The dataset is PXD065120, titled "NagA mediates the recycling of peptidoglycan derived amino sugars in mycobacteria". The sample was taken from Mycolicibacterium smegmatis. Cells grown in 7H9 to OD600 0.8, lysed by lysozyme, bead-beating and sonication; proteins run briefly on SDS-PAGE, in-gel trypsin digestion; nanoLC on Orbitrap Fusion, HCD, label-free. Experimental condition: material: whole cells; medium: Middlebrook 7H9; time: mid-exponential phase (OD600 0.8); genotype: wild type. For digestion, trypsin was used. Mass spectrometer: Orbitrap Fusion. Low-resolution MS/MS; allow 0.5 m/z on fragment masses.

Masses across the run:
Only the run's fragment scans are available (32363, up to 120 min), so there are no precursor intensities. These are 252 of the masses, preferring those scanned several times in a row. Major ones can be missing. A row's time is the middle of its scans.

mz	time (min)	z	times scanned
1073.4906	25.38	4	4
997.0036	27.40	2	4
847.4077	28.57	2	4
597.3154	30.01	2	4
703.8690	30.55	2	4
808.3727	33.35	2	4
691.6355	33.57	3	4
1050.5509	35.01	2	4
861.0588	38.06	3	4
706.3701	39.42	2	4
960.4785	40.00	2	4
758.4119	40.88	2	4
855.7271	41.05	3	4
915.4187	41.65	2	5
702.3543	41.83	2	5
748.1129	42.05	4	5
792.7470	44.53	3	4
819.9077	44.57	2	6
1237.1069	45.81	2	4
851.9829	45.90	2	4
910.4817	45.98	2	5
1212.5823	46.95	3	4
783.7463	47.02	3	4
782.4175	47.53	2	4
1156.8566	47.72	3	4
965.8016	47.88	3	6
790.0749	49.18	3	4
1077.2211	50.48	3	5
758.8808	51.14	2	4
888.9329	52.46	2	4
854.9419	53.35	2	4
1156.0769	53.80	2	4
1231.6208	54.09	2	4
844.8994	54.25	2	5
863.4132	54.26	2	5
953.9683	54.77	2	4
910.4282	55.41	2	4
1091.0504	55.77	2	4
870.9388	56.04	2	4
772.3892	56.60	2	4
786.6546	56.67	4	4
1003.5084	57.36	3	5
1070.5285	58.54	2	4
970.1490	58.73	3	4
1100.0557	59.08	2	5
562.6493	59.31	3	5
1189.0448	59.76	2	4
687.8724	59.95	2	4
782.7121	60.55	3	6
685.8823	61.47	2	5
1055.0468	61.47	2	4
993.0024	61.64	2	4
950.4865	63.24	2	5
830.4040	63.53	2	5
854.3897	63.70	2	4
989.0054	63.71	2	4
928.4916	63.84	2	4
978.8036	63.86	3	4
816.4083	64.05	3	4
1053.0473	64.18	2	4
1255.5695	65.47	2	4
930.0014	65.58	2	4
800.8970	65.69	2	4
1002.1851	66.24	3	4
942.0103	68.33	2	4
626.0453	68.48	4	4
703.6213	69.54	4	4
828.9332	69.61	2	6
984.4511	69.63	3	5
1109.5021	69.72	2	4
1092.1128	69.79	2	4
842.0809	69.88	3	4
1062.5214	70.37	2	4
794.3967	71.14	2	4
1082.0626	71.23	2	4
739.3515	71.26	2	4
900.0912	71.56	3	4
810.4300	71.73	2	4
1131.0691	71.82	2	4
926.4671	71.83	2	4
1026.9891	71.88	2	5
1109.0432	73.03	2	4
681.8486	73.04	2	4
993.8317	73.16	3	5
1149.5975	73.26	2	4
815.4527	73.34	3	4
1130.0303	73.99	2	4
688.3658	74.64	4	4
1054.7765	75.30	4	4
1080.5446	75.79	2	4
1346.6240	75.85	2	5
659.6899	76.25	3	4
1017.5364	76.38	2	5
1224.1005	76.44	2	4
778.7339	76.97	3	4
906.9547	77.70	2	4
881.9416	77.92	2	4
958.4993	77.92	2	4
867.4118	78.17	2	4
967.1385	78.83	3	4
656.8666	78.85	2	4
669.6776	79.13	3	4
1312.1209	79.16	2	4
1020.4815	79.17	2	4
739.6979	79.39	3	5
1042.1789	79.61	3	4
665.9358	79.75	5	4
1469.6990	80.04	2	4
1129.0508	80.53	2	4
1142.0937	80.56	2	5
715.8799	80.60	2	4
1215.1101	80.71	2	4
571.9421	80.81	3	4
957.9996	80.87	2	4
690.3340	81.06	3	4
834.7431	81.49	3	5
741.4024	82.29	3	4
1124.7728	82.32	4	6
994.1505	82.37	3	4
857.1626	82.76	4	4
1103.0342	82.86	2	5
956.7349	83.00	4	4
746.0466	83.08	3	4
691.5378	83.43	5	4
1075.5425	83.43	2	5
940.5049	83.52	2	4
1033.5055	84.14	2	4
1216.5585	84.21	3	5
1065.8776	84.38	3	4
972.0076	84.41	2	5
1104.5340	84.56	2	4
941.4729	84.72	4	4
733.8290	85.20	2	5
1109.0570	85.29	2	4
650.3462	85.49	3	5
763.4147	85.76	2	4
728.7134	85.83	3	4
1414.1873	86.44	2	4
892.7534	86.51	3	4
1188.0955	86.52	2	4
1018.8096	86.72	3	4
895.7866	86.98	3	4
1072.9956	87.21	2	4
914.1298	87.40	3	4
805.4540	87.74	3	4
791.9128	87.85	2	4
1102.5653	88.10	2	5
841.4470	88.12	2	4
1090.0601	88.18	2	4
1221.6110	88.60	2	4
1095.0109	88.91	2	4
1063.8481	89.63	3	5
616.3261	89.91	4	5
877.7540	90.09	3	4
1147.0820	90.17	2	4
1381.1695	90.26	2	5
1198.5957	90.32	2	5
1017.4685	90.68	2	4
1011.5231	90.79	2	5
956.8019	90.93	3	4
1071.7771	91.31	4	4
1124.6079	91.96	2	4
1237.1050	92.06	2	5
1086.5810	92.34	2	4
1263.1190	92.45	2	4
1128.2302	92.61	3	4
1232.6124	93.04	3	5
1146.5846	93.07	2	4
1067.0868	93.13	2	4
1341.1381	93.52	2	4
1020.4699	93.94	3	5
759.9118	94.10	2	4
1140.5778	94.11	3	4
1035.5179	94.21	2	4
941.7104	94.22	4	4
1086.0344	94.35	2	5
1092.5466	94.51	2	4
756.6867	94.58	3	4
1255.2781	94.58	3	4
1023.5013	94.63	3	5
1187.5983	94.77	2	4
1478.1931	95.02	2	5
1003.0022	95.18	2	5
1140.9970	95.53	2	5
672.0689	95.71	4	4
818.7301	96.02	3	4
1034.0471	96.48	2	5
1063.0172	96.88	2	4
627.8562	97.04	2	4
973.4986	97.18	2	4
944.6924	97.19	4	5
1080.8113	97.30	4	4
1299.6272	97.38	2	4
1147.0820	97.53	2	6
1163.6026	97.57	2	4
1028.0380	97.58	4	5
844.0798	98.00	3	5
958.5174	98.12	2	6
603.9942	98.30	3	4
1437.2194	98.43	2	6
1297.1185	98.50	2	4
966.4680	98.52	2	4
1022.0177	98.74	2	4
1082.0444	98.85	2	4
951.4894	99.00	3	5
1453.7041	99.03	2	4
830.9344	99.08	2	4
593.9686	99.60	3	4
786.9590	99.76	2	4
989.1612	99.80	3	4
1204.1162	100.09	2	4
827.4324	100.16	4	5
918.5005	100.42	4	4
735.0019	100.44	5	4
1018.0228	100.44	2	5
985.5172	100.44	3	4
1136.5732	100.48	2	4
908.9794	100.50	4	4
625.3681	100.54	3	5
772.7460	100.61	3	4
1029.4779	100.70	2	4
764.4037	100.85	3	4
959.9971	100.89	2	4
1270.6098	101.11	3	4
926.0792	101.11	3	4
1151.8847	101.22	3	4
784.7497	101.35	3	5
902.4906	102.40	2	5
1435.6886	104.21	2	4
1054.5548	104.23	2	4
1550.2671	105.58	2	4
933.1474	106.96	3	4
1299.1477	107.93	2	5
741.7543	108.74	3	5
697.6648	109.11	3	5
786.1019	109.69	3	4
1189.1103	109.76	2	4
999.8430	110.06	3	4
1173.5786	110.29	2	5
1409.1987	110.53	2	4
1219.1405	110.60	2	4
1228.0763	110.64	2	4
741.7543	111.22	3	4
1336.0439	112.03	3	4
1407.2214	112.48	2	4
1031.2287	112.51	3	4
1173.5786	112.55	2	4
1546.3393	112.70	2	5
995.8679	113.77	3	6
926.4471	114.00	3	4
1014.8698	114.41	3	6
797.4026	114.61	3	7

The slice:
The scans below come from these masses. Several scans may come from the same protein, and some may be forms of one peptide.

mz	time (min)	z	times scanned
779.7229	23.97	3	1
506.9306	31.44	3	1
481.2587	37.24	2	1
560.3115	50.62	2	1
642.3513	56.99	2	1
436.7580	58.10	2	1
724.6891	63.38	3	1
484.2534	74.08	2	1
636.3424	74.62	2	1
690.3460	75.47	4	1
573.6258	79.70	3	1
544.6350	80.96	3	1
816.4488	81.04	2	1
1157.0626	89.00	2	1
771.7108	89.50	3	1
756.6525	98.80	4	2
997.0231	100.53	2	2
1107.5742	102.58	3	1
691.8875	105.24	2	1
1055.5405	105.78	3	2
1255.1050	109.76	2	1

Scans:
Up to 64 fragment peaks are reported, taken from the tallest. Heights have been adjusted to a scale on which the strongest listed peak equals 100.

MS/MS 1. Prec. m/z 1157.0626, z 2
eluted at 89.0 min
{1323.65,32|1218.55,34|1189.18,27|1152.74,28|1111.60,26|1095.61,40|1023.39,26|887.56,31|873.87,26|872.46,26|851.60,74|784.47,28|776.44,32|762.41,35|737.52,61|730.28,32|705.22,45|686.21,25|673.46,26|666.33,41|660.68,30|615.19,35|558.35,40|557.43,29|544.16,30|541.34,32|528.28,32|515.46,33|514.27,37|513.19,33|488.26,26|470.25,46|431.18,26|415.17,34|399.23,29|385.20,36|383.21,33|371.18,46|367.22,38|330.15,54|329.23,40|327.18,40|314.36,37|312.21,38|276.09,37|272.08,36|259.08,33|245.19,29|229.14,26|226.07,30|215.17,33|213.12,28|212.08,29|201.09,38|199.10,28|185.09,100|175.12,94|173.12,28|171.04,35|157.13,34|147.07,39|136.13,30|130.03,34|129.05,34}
Annotation: 157.13 a2 or y1-18; 175.12 y1; 185.09 b2; 312.21 y2; 367.22 b4-18; 383.21 y3; 385.20 b4; 470.25 y4; 514.27 b5; 541.34 y5; 737.52 y7; 776.44 b7; 851.60 y8; 1095.61 y10; 1218.55 b11; 1323.65 y12
Shortlist:
- ALAEEFDVDEVMINPVASAHR (0.99)
From: Luciferase-like monooxygenase (MSMEI_4902, I7GDC7)

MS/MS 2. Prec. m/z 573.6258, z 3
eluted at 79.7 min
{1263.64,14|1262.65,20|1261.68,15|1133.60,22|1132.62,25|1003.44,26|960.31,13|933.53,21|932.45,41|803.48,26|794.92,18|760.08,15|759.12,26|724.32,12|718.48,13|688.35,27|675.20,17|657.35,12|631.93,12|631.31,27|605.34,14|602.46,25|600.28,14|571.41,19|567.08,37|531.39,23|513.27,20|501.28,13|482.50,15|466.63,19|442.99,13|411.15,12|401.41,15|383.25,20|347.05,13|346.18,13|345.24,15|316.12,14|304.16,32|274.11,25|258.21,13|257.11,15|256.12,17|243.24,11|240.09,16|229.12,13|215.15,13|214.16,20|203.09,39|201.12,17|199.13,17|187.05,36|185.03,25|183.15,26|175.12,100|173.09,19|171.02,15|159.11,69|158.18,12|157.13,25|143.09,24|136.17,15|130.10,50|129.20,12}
Annotation: 157.13 y1-18; 175.12 y1; 185.03 b2-18; 203.09 b2; 256.12 b3-18; 274.11 b3; 304.16 y2; 345.24 b4; 466.63 y7(2+); 567.08 y9(2+); 631.31 y10(2+); 657.35 y5-18; 675.20 y5; 688.35 y11(2+); 759.12 y13(2+); 803.48 y6; 932.45 y7; 933.53 y7 iso1; 1132.62 y9; 1133.60 y9 iso1; 1261.68 y10
Shortlist:
- MAAAIESIEKELEER (0.99)
From: UvrABC system protein B (uvrB, A0QYX0)

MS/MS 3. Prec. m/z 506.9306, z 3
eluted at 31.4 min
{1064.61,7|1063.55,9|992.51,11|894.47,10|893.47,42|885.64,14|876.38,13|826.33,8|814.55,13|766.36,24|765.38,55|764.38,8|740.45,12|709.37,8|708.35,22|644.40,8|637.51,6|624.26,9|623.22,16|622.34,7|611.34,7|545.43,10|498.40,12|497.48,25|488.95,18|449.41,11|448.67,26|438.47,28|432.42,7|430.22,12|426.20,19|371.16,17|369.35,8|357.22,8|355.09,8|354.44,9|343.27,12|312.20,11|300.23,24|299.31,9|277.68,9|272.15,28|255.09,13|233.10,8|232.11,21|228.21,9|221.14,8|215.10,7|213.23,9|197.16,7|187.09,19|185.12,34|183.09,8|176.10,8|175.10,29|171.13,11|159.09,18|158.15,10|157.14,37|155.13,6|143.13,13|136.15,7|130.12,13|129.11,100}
Annotation: 129.11 a2; 157.14 b2; 175.10 y1; 185.12 y3(2+); 272.15 b3; 312.20 y2; 343.27 b4; 426.20 y4; 611.34 y6; 708.35 y7; 709.37 y7 iso1; 765.38 y8; 766.36 y8 iso1; 876.38 y9-17; 893.47 y9; 894.47 y9 iso1; 992.51 y10; 1063.55 y11; 1064.61 y11 iso1
Shortlist:
- GVDALAVQGPNAGGHR (0.99)
From: Probable nitronate monooxygenase (MSMEG_4971, A0R234)

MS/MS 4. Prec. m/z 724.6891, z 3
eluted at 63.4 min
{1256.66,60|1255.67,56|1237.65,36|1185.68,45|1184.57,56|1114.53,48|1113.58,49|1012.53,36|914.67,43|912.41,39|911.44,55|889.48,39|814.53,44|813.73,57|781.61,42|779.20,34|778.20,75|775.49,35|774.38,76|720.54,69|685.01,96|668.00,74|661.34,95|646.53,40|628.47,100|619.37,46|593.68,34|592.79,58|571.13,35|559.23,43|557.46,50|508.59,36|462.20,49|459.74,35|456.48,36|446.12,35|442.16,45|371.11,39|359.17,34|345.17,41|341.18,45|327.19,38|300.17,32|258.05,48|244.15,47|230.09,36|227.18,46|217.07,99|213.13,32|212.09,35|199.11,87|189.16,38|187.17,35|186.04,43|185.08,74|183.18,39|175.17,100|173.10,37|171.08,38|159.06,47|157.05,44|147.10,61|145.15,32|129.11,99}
Annotation: 157.05 y1-18; 175.17 y1; 189.16 a2; 199.11 b2-18; 217.07 b2; 345.17 b3; 446.12 b4; 462.20 y4; 557.46 y10(2+); 592.79 y11(2+); 628.47 y12(2+); 661.34 y6; 685.01 y13(2+); 720.54 y14(2+); 774.38 y7; 775.49 y7 iso1; 778.20 y15(2+); 813.73 y16(2+); 911.44 y8; 912.41 y8 iso1; 914.67 y18(2+); 1012.53 y9; 1113.58 y10; 1184.57 y11; 1185.68 y11 iso1; 1255.67 y12
Shortlist:
- TDQTTADALAATTHLAQTADR (0.99)
From: Luciferase-like monooxygenase (MSMEI_4902, I7GDC7)

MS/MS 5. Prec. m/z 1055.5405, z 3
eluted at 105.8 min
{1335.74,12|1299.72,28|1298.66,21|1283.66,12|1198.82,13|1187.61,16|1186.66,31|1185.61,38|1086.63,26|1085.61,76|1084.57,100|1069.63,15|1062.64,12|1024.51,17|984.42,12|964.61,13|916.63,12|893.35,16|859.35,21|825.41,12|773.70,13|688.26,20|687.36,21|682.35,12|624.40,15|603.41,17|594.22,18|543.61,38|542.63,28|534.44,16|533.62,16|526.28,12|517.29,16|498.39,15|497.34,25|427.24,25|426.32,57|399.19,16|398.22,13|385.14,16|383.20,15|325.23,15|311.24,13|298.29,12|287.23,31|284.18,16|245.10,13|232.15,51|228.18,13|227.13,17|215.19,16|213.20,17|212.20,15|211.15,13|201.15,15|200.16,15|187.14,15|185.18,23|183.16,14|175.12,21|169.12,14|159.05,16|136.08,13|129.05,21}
Annotation: 159.05 b2; 175.12 y1; 232.15 y2; 287.23 b3; 497.34 b5; 517.29 y5; 682.35 b7; 687.36 y7; 859.35 y9; 1062.64 y21-18(2+); 1084.57 y11; 1085.61 y11 iso1; 1185.61 y12; 1186.66 y12 iso1; 1298.66 y13
Shortlist:
- TGQPLNALDLVEDAQTTVLTPQGDAVVADGR (0.90)
From: Luciferase-like monooxygenase (MSMEI_4902, I7GDC7)

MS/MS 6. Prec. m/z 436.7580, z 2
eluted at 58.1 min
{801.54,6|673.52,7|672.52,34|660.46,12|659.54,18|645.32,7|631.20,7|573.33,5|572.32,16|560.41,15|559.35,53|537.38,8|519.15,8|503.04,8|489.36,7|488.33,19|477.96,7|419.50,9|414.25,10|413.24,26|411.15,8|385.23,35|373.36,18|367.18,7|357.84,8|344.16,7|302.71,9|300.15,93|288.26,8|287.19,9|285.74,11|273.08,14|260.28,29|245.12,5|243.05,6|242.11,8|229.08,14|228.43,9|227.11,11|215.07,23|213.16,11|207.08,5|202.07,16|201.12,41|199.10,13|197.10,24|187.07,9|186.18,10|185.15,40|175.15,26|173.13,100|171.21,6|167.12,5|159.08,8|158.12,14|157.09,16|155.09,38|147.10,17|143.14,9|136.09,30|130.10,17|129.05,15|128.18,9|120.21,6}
Annotation: 129.05 y1-18; 130.10 y1-17; 147.10 y1; 173.13 a2; 201.12 b2; 242.11 y2-18; 260.28 y2; 367.18 b4-18; 373.36 y3; 385.23 b4; 488.33 y4; 489.36 y4 iso1; 559.35 y5; 560.41 y5 iso1; 672.52 y6; 673.52 y6 iso1; 801.54 y7
Shortlist:
- AELADLIK (0.99)
From: UvrABC system protein B (uvrB, A0QYX0)

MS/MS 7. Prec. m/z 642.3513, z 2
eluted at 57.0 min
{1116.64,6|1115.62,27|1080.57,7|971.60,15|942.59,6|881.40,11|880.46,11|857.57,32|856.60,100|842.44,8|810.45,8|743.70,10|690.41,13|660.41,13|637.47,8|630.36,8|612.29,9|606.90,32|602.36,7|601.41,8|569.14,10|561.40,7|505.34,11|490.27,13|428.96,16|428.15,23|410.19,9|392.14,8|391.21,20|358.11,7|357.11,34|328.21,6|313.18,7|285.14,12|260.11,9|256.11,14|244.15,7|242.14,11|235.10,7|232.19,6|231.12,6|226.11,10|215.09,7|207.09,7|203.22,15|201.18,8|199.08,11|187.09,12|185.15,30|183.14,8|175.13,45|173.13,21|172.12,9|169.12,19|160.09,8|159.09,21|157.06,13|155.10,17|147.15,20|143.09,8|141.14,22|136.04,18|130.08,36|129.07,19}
Annotation: 141.14 a2; 157.06 y1-18; 169.12 b2; 175.13 y1; 226.11 b3; 285.14 a4; 313.18 b4; 410.19 b5-18; 428.15 b5; 606.90 y12(2+); 660.41 y6; 856.60 y8; 857.57 y8 iso1; 971.60 y9; 1115.62 y11; 1116.64 y11 iso1
Shortlist:
- APGSDPVTSLALR (0.99)
From: Luciferase-like monooxygenase (MSMEI_4902, I7GDC7)

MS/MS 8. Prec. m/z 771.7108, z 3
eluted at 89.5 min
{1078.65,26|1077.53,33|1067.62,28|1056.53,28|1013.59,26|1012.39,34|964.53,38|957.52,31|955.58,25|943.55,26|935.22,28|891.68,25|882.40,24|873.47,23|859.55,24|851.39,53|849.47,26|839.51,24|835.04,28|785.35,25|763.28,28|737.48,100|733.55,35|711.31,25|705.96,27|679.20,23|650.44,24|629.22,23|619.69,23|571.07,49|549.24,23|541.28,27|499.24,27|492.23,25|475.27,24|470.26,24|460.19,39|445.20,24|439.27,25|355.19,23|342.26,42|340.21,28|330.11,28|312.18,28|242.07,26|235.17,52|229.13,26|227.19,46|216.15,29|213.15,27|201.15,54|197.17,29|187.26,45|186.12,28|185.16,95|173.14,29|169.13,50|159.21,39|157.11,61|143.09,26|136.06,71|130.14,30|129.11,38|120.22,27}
The same neutral mass as scan 1, at another charge. The peaks in common include that scan's b2, y2, y4, y5, y7 and y8.
Annotation: 120.22 imm. F; 157.11 a2 or y1-18; 185.16 b2; 312.18 y2; 470.26 y4; 541.28 y5; 737.48 y7; 851.39 y8; 964.53 y9
Shortlist:
- ALAEEFDVDEVMINPVASAHR (0.90)
From: Luciferase-like monooxygenase (MSMEI_4902, I7GDC7)

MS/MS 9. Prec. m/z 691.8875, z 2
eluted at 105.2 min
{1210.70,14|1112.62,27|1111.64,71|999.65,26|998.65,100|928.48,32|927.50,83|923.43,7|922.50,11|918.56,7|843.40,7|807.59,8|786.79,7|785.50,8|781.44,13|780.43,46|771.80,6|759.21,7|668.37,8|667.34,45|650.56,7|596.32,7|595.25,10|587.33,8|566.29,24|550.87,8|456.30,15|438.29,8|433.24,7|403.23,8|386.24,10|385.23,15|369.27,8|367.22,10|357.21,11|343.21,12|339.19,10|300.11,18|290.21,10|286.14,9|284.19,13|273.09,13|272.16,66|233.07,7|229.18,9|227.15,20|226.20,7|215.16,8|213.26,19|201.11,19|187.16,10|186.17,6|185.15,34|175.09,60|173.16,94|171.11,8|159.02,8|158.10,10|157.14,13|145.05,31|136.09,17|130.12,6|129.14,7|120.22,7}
Annotation: 120.22 imm. F; 136.09 imm. Y; 145.05 a2; 157.14 y1-18; 173.16 b2; 175.09 y1; 272.16 b3; 290.21 y2; 357.21 a4; 367.22 b4-18; 385.23 b4; 403.23 y3; 438.29 b5-18; 456.30 b5; 566.29 y4; 667.34 y5; 668.37 y5 iso1; 780.43 y6; 781.44 y6 iso1; 927.50 y7; 928.48 y7 iso1; 998.65 y8; 999.65 y8 iso1; 1111.64 y9; 1112.62 y9 iso1; 1210.70 y10
Shortlist:
- TAVLAFLTYIDR (0.99)
From: TetR-family protein regulatory protein (MSMEG_0363, A0QPD8)

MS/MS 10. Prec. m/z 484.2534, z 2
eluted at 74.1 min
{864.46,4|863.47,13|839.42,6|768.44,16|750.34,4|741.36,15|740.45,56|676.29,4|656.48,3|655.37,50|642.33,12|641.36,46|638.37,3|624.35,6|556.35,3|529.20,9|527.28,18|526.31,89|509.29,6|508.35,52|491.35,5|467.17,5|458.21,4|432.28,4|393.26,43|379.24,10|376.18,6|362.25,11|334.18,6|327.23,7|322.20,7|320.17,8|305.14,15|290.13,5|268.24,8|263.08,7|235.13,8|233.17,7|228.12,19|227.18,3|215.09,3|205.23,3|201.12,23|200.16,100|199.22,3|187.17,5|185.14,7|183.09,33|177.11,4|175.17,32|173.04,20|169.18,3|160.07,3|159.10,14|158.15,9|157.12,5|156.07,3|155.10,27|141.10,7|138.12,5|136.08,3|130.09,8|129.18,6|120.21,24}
Annotation: 120.21 imm. F; 157.12 y1-18; 158.15 y1-17; 175.17 y1; 200.16 a2; 228.12 b2; 305.14 y2-17; 322.20 y2; 327.23 b3; 362.25 y3-17; 379.24 y3; 526.31 y4; 527.28 y4 iso1; 624.35 y5-17; 641.36 y5; 642.33 y5 iso1; 740.45 y6; 741.36 y6 iso1
Shortlist:
- NLVDFGFR (0.99)
From: UvrABC system protein B (uvrB, A0QYX0)

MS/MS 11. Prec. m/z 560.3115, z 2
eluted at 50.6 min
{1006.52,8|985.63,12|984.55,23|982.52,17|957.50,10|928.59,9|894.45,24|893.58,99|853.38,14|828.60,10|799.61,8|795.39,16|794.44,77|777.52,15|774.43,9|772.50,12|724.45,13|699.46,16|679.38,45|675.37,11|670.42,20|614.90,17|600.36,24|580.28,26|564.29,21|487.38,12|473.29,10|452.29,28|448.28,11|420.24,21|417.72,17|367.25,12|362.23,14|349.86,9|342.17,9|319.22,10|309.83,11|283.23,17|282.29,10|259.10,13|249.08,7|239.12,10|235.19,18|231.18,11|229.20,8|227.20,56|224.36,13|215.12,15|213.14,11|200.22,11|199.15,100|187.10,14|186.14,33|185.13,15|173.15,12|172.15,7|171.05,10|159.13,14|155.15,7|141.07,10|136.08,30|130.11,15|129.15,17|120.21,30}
Annotation: 136.08 imm. Y; 199.15 a2; 227.20 b2; 452.29 y3; 580.28 y4; 679.38 y5; 794.44 y6; 795.39 y6 iso1; 893.58 y7; 894.45 y7 iso1; 928.59 b8-17; 1006.52 y8
Shortlist:
- LLVDVQYNR (0.99)
From: UvrABC system protein B (uvrB, A0QYX0)

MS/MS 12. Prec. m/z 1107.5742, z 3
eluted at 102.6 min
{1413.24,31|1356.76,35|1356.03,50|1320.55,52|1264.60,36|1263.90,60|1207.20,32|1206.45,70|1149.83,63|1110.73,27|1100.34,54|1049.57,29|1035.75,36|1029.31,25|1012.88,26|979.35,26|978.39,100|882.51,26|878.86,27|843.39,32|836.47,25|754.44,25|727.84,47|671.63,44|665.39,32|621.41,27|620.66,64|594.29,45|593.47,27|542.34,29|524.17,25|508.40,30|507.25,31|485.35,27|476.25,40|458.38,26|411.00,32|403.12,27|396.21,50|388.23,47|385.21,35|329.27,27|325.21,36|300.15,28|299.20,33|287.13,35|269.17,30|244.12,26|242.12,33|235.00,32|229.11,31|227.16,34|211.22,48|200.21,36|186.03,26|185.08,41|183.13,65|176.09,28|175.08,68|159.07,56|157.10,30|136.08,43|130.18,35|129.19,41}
Compared with scan 5, this peptide measures about 156.10 Da heavier. Shared peaks include scan 5's b2, b3 and y1. Moved by the same mass: scan 5's y2 to 388.23 (y3 here), y7 to 843.39 (y8 here).
Annotation: 157.10 y1-18; 159.07 b2; 175.08 y1; 269.17 b3-18; 287.13 b3; 388.23 y3; 485.35 y4-18; 593.47 b6-18; 754.44 y7-18; 843.39 y8; 878.86 y17(2+); 882.51 a9; 978.39 y19(2+); 1035.75 y20(2+); 1100.34 y21(2+); 1149.83 y22(2+); 1206.45 y23(2+); 1263.90 y24(2+); 1320.55 y25(2+); 1356.03 y26(2+)
Shortlist:
- TGQPLNALDLVEDAQTTVLTPQGDAVVADGRR (0.99)
From: Luciferase-like monooxygenase (MSMEI_4902, I7GDC7)

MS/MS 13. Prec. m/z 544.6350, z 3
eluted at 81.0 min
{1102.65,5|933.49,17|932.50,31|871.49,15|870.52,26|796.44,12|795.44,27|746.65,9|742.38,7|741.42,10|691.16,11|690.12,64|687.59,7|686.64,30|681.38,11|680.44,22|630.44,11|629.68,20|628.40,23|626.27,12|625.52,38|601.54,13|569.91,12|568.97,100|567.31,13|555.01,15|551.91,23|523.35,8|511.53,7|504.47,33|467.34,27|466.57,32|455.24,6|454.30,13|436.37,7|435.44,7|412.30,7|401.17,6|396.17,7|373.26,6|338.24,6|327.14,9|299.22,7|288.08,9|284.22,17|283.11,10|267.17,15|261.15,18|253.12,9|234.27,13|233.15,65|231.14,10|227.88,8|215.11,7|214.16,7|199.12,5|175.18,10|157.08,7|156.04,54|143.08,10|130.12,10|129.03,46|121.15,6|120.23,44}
Annotation: 120.23 imm. F; 175.18 y1; 233.15 a2; 261.15 b2; 284.22 y5(2+); 338.24 y2; 466.57 y8(2+); 523.35 y9(2+); 551.91 y10(2+); 567.31 y5; 601.54 y11(2+); 629.68 y12(2+); 680.44 y6; 681.38 y6 iso1; 686.64 y13(2+); 795.44 y7; 796.44 y7 iso1; 932.50 y8; 933.49 y8 iso1; 1102.65 y10
Shortlist:
- FLLGVGIHDITAGYR (0.99)
From: Polyprenol monophosphomannose synthase (ppm1, A0QZ12)

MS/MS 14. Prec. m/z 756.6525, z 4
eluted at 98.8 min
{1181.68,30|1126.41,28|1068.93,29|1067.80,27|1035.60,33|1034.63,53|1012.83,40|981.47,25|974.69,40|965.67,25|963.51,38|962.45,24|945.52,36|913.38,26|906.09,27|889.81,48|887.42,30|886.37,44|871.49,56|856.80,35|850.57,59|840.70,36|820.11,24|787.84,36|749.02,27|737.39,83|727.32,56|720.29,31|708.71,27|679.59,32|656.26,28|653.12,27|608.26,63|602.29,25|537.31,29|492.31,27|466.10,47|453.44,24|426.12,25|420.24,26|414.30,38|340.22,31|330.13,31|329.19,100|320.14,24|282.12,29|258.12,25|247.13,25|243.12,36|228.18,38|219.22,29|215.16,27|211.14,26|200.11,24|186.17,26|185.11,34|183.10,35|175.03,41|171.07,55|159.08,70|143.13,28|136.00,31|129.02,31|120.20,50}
Annotation: 120.20 imm. F; 143.13 a2; 171.07 b2; 175.03 y1; 215.16 y2-17; 258.12 b3; 329.19 y3; 466.10 y4; 537.31 y5; 602.29 b7; 608.26 y6; 708.71 b15(2+); 737.39 y7; 749.02 b16-18(2+); 840.70 y16(2+); 850.57 y8; 945.52 y18(2+); 963.51 y9; 981.47 y19(2+); 1034.63 y10; 1035.60 y10 iso1; 1181.68 y11
Shortlist:
- LGSGGVMLPNHAPLAVAEQFALLEAAHPGR (0.99)
From: Luciferase-like monooxygenase (MSMEI_4902, I7GDC7)

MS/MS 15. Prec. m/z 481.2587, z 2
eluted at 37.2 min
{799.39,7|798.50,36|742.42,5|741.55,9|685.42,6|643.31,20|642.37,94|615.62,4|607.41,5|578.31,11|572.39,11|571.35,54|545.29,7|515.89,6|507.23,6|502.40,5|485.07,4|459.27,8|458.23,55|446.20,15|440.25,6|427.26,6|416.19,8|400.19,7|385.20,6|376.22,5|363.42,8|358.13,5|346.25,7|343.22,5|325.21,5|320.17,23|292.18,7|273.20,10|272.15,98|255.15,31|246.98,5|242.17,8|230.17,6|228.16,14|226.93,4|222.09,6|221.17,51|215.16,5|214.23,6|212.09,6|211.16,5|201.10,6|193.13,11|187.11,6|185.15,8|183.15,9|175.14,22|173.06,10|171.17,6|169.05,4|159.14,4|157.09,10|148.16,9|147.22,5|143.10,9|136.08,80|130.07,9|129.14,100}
Annotation: 157.09 y1-18; 175.14 y1; 193.13 a2; 221.17 b2; 255.15 y2-17; 272.15 y2; 292.18 a3; 320.17 b3; 440.25 y4-18; 458.23 y4; 459.27 y4 iso1; 571.35 y5; 572.39 y5 iso1; 642.37 y6; 643.31 y6 iso1; 741.55 y7; 742.42 y7 iso1; 798.50 y8; 799.39 y8 iso1
Shortlist:
- YGVALGEPR (0.99)
From: Probable nitronate monooxygenase (MSMEG_4971, A0R234)

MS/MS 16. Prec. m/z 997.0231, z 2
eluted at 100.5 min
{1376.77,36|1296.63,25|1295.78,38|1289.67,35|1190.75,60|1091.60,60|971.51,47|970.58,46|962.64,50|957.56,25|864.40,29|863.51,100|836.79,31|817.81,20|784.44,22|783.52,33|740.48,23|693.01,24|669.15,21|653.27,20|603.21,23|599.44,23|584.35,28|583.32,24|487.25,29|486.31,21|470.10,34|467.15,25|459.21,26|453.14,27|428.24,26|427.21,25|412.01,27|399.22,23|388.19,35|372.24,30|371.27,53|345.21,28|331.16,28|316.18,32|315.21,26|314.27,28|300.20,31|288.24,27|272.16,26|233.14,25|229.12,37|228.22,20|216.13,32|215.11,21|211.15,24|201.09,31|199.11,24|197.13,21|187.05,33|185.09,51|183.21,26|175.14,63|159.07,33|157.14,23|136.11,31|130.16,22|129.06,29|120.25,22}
Annotation: 120.25 imm. F; 157.14 a2 or y1-18; 175.14 y1; 185.09 b2; 453.14 b5-17; 470.10 b5; 599.44 b6-18; 653.27 y5; 863.51 y7; 864.40 y7 iso1; 962.64 y8; 1091.60 y9; 1190.75 y10; 1289.67 y11; 1376.77 y12
Shortlist:
- AINNGFSVVEVPITFTER (0.99)
From: Polyprenol monophosphomannose synthase (ppm1, A0QZ12)

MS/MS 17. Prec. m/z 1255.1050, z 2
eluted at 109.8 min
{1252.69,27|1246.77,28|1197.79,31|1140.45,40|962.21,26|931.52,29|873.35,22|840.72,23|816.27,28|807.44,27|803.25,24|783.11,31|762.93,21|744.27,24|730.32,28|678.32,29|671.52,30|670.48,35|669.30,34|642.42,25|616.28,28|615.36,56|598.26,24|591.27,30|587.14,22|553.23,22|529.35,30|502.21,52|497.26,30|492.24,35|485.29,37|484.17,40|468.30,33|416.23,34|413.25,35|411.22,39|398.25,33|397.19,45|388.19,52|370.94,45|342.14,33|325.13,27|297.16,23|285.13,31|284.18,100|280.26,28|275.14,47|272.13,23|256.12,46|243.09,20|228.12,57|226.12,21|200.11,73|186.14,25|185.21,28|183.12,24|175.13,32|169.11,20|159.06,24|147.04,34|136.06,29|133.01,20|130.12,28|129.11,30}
Annotation: 136.06 imm. Y; 175.13 y1; 228.12 y2-18; 416.23 y4-18; 484.17 b4-18; 502.21 b4; 529.35 y5-18; 598.26 b5-17; 615.36 b5; 616.28 b5 iso1; 744.27 b6; 816.27 y8; 931.52 y9; 962.21 b8; 1140.45 y20(2+); 1197.79 y21(2+)
Shortlist:
- DDRDIEAFPQYLDDVVALMGAR (0.90)
From: Luciferase-like monooxygenase (MSMEI_4902, I7GDC7)

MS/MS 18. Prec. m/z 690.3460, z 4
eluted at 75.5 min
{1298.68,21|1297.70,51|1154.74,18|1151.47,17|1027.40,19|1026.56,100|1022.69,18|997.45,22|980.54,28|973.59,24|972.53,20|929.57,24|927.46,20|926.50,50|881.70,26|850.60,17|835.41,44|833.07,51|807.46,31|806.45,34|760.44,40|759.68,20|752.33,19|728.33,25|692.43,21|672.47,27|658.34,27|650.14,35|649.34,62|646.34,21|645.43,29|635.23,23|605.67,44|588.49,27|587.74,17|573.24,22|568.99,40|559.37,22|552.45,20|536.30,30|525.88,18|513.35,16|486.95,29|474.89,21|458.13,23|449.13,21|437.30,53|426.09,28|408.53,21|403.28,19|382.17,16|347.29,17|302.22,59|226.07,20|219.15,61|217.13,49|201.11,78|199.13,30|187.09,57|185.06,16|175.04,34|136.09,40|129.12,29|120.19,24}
Annotation: 120.19 imm. F; 136.09 imm. Y; 175.04 y1; 219.15 a2; 458.13 y4; 486.95 y8(2+); 536.30 y9(2+); 559.37 y5; 672.47 y6; 759.68 y13(2+); 833.07 y14(2+); 835.41 y7; 881.70 y15(2+); 926.50 b8; 927.46 b8 iso1; 972.53 y8; 997.45 b9; 1151.47 b20(2+); 1297.70 y11
Shortlist:
- FVVDHEAQAPFGYPEVHYLTSPVR (0.99)
From: Probable nitronate monooxygenase (MSMEG_4971, A0R234)

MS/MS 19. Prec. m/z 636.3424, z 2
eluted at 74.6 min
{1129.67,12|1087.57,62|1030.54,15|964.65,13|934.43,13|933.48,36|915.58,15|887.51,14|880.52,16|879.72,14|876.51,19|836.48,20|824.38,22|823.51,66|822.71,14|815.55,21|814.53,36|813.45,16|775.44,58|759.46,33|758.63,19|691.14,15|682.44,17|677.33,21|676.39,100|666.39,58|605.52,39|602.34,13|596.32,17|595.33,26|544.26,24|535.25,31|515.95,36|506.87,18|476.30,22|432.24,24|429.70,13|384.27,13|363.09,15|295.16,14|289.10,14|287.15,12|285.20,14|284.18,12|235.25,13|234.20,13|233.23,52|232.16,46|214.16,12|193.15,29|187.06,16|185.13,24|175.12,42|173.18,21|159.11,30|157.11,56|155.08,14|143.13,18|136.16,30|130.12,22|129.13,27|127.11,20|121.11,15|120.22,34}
Annotation: 157.11 a2; 175.12 y1; 185.13 b2; 214.16 a3 or y2-18; 232.16 y2; 363.09 y3; 476.30 y4; 515.95 y10(2+); 544.26 y11(2+); 605.52 y5; 676.39 y6; 677.33 y6 iso1; 775.44 y7; 876.51 y8; 933.48 y9; 934.43 y9 iso1; 1030.54 y10; 1087.57 y11
Shortlist:
- AIGPGTVAEIMGR (0.99)
From: Probable nitronate monooxygenase (MSMEG_4971, A0R234)

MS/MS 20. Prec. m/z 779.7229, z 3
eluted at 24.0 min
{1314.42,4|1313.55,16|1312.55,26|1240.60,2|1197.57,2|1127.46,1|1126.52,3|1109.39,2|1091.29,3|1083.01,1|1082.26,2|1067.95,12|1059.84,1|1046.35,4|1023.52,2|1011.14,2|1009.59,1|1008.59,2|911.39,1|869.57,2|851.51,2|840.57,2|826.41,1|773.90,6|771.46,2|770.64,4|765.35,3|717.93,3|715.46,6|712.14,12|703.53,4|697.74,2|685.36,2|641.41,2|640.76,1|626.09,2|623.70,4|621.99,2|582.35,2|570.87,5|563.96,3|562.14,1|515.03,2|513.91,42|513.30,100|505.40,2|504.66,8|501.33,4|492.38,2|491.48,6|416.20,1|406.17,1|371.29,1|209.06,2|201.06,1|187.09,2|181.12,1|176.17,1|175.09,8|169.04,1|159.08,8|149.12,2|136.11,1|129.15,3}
Annotation: 159.08 a2; 175.09 y1; 501.33 y4; 513.30 y9(2+); 570.87 y10(2+); 712.14 y20-17(3+) or y20-18(3+); 717.93 y20(3+); 773.90 prec-18(3+); 1067.95 y20-17(2+); 1082.26 b21(2+); 1197.57 b12; 1312.55 b13; 1313.55 b13 iso1
Shortlist:
- SVPGEREQGAGEDPATVRPTQR (0.90)
From: Polyprenol monophosphomannose synthase (ppm1, A0QZ12)

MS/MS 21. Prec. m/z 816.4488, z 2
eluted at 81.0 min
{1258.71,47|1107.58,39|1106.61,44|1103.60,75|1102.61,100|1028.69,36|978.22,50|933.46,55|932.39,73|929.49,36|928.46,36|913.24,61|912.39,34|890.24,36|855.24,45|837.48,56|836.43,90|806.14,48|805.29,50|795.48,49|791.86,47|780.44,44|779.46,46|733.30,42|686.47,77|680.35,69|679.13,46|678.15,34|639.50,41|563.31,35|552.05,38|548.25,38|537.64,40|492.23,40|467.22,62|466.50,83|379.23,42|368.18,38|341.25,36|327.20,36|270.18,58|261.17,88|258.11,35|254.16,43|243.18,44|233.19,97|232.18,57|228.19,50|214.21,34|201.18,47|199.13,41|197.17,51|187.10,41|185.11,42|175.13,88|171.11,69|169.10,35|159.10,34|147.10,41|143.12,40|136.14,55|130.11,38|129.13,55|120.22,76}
Same neutral mass as scan 13, in a different charge state and at about the same time. The peaks in common include scan 13's b2, y1, y6, y7, y8, y10 and y13(2+).
Annotation: 136.14 imm. Y; 175.13 y1; 233.19 a2; 243.18 b2-18; 261.17 b2; 680.35 y6; 686.47 y13(2+); 795.48 y7; 932.39 y8; 933.46 y8 iso1; 1102.61 y10; 1103.60 y10 iso1; 1258.71 y12
Shortlist:
- FLLGVGIHDITAGYR (0.99)
From: Polyprenol monophosphomannose synthase (ppm1, A0QZ12)

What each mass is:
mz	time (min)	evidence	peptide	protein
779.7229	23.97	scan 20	SVPGEREQGAGEDPATVRPTQR	ppm1
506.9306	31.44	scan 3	GVDALAVQGPNAGGHR	Probable nitronate monooxygenase (A0R234)
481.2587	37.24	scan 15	YGVALGEPR	Probable nitronate monooxygenase (A0R234)
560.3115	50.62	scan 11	LLVDVQYNR	uvrB
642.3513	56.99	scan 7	APGSDPVTSLALR	Luciferase-like monooxygenase (I7GDC7)
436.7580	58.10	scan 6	AELADLIK	uvrB
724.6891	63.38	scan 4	TDQTTADALAATTHLAQTADR	Luciferase-like monooxygenase (I7GDC7)
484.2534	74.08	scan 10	NLVDFGFR	uvrB
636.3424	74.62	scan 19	AIGPGTVAEIMGR	Probable nitronate monooxygenase (A0R234)
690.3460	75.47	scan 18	FVVDHEAQAPFGYPEVHYLTSPVR	Probable nitronate monooxygenase (A0R234)
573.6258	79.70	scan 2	MAAAIESIEKELEER	uvrB
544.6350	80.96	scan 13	FLLGVGIHDITAGYR	ppm1
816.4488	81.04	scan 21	FLLGVGIHDITAGYR	ppm1
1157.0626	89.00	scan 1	ALAEEFDVDEVMINPVASAHR	Luciferase-like monooxygenase (I7GDC7)
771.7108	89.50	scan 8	ALAEEFDVDEVMINPVASAHR	Luciferase-like monooxygenase (I7GDC7)
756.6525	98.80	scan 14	LGSGGVMLPNHAPLAVAEQFALLEAAHPGR	Luciferase-like monooxygenase (I7GDC7)
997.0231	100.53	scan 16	AINNGFSVVEVPITFTER	ppm1
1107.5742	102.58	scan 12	TGQPLNALDLVEDAQTTVLTPQGDAVVADGRR	Luciferase-like monooxygenase (I7GDC7)
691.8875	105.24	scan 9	TAVLAFLTYIDR	TetR-family protein regulatory protein (A0QPD8)
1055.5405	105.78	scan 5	TGQPLNALDLVEDAQTTVLTPQGDAVVADGR	Luciferase-like monooxygenase (I7GDC7)
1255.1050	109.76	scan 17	DDRDIEAFPQYLDDVVALMGAR	Luciferase-like monooxygenase (I7GDC7)

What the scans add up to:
- Scans 1, 4, 5, 7, 8, 12, 14 and 17: 7 peptides of Luciferase-like monooxygenase (MSMEI_4902, I7GDC7). These scans cover residues 13-33, 71-100, 108-120, 126-147, 260-291 and 307-327 of its 349 residues.
- Scans 2, 6, 10 and 11: 4 peptides of UvrABC system protein B (uvrB, A0QYX0). These scans cover residues 215-223, 295-309, 399-406 and 688-695 of its 736 residues.
- Scans 3, 15, 18 and 19: 4 peptides of Probable nitronate monooxygenase (MSMEG_4971, A0R234). These scans cover residues 97-105, 165-180, 280-303 and 325-337 of its 340 residues.
- Scans 13, 16, 20 and 21: 3 peptides of Polyprenol monophosphomannose synthase (ppm1, A0QZ12). These scans cover residues 2-23, 168-182 and 212-229 of its 265 residues.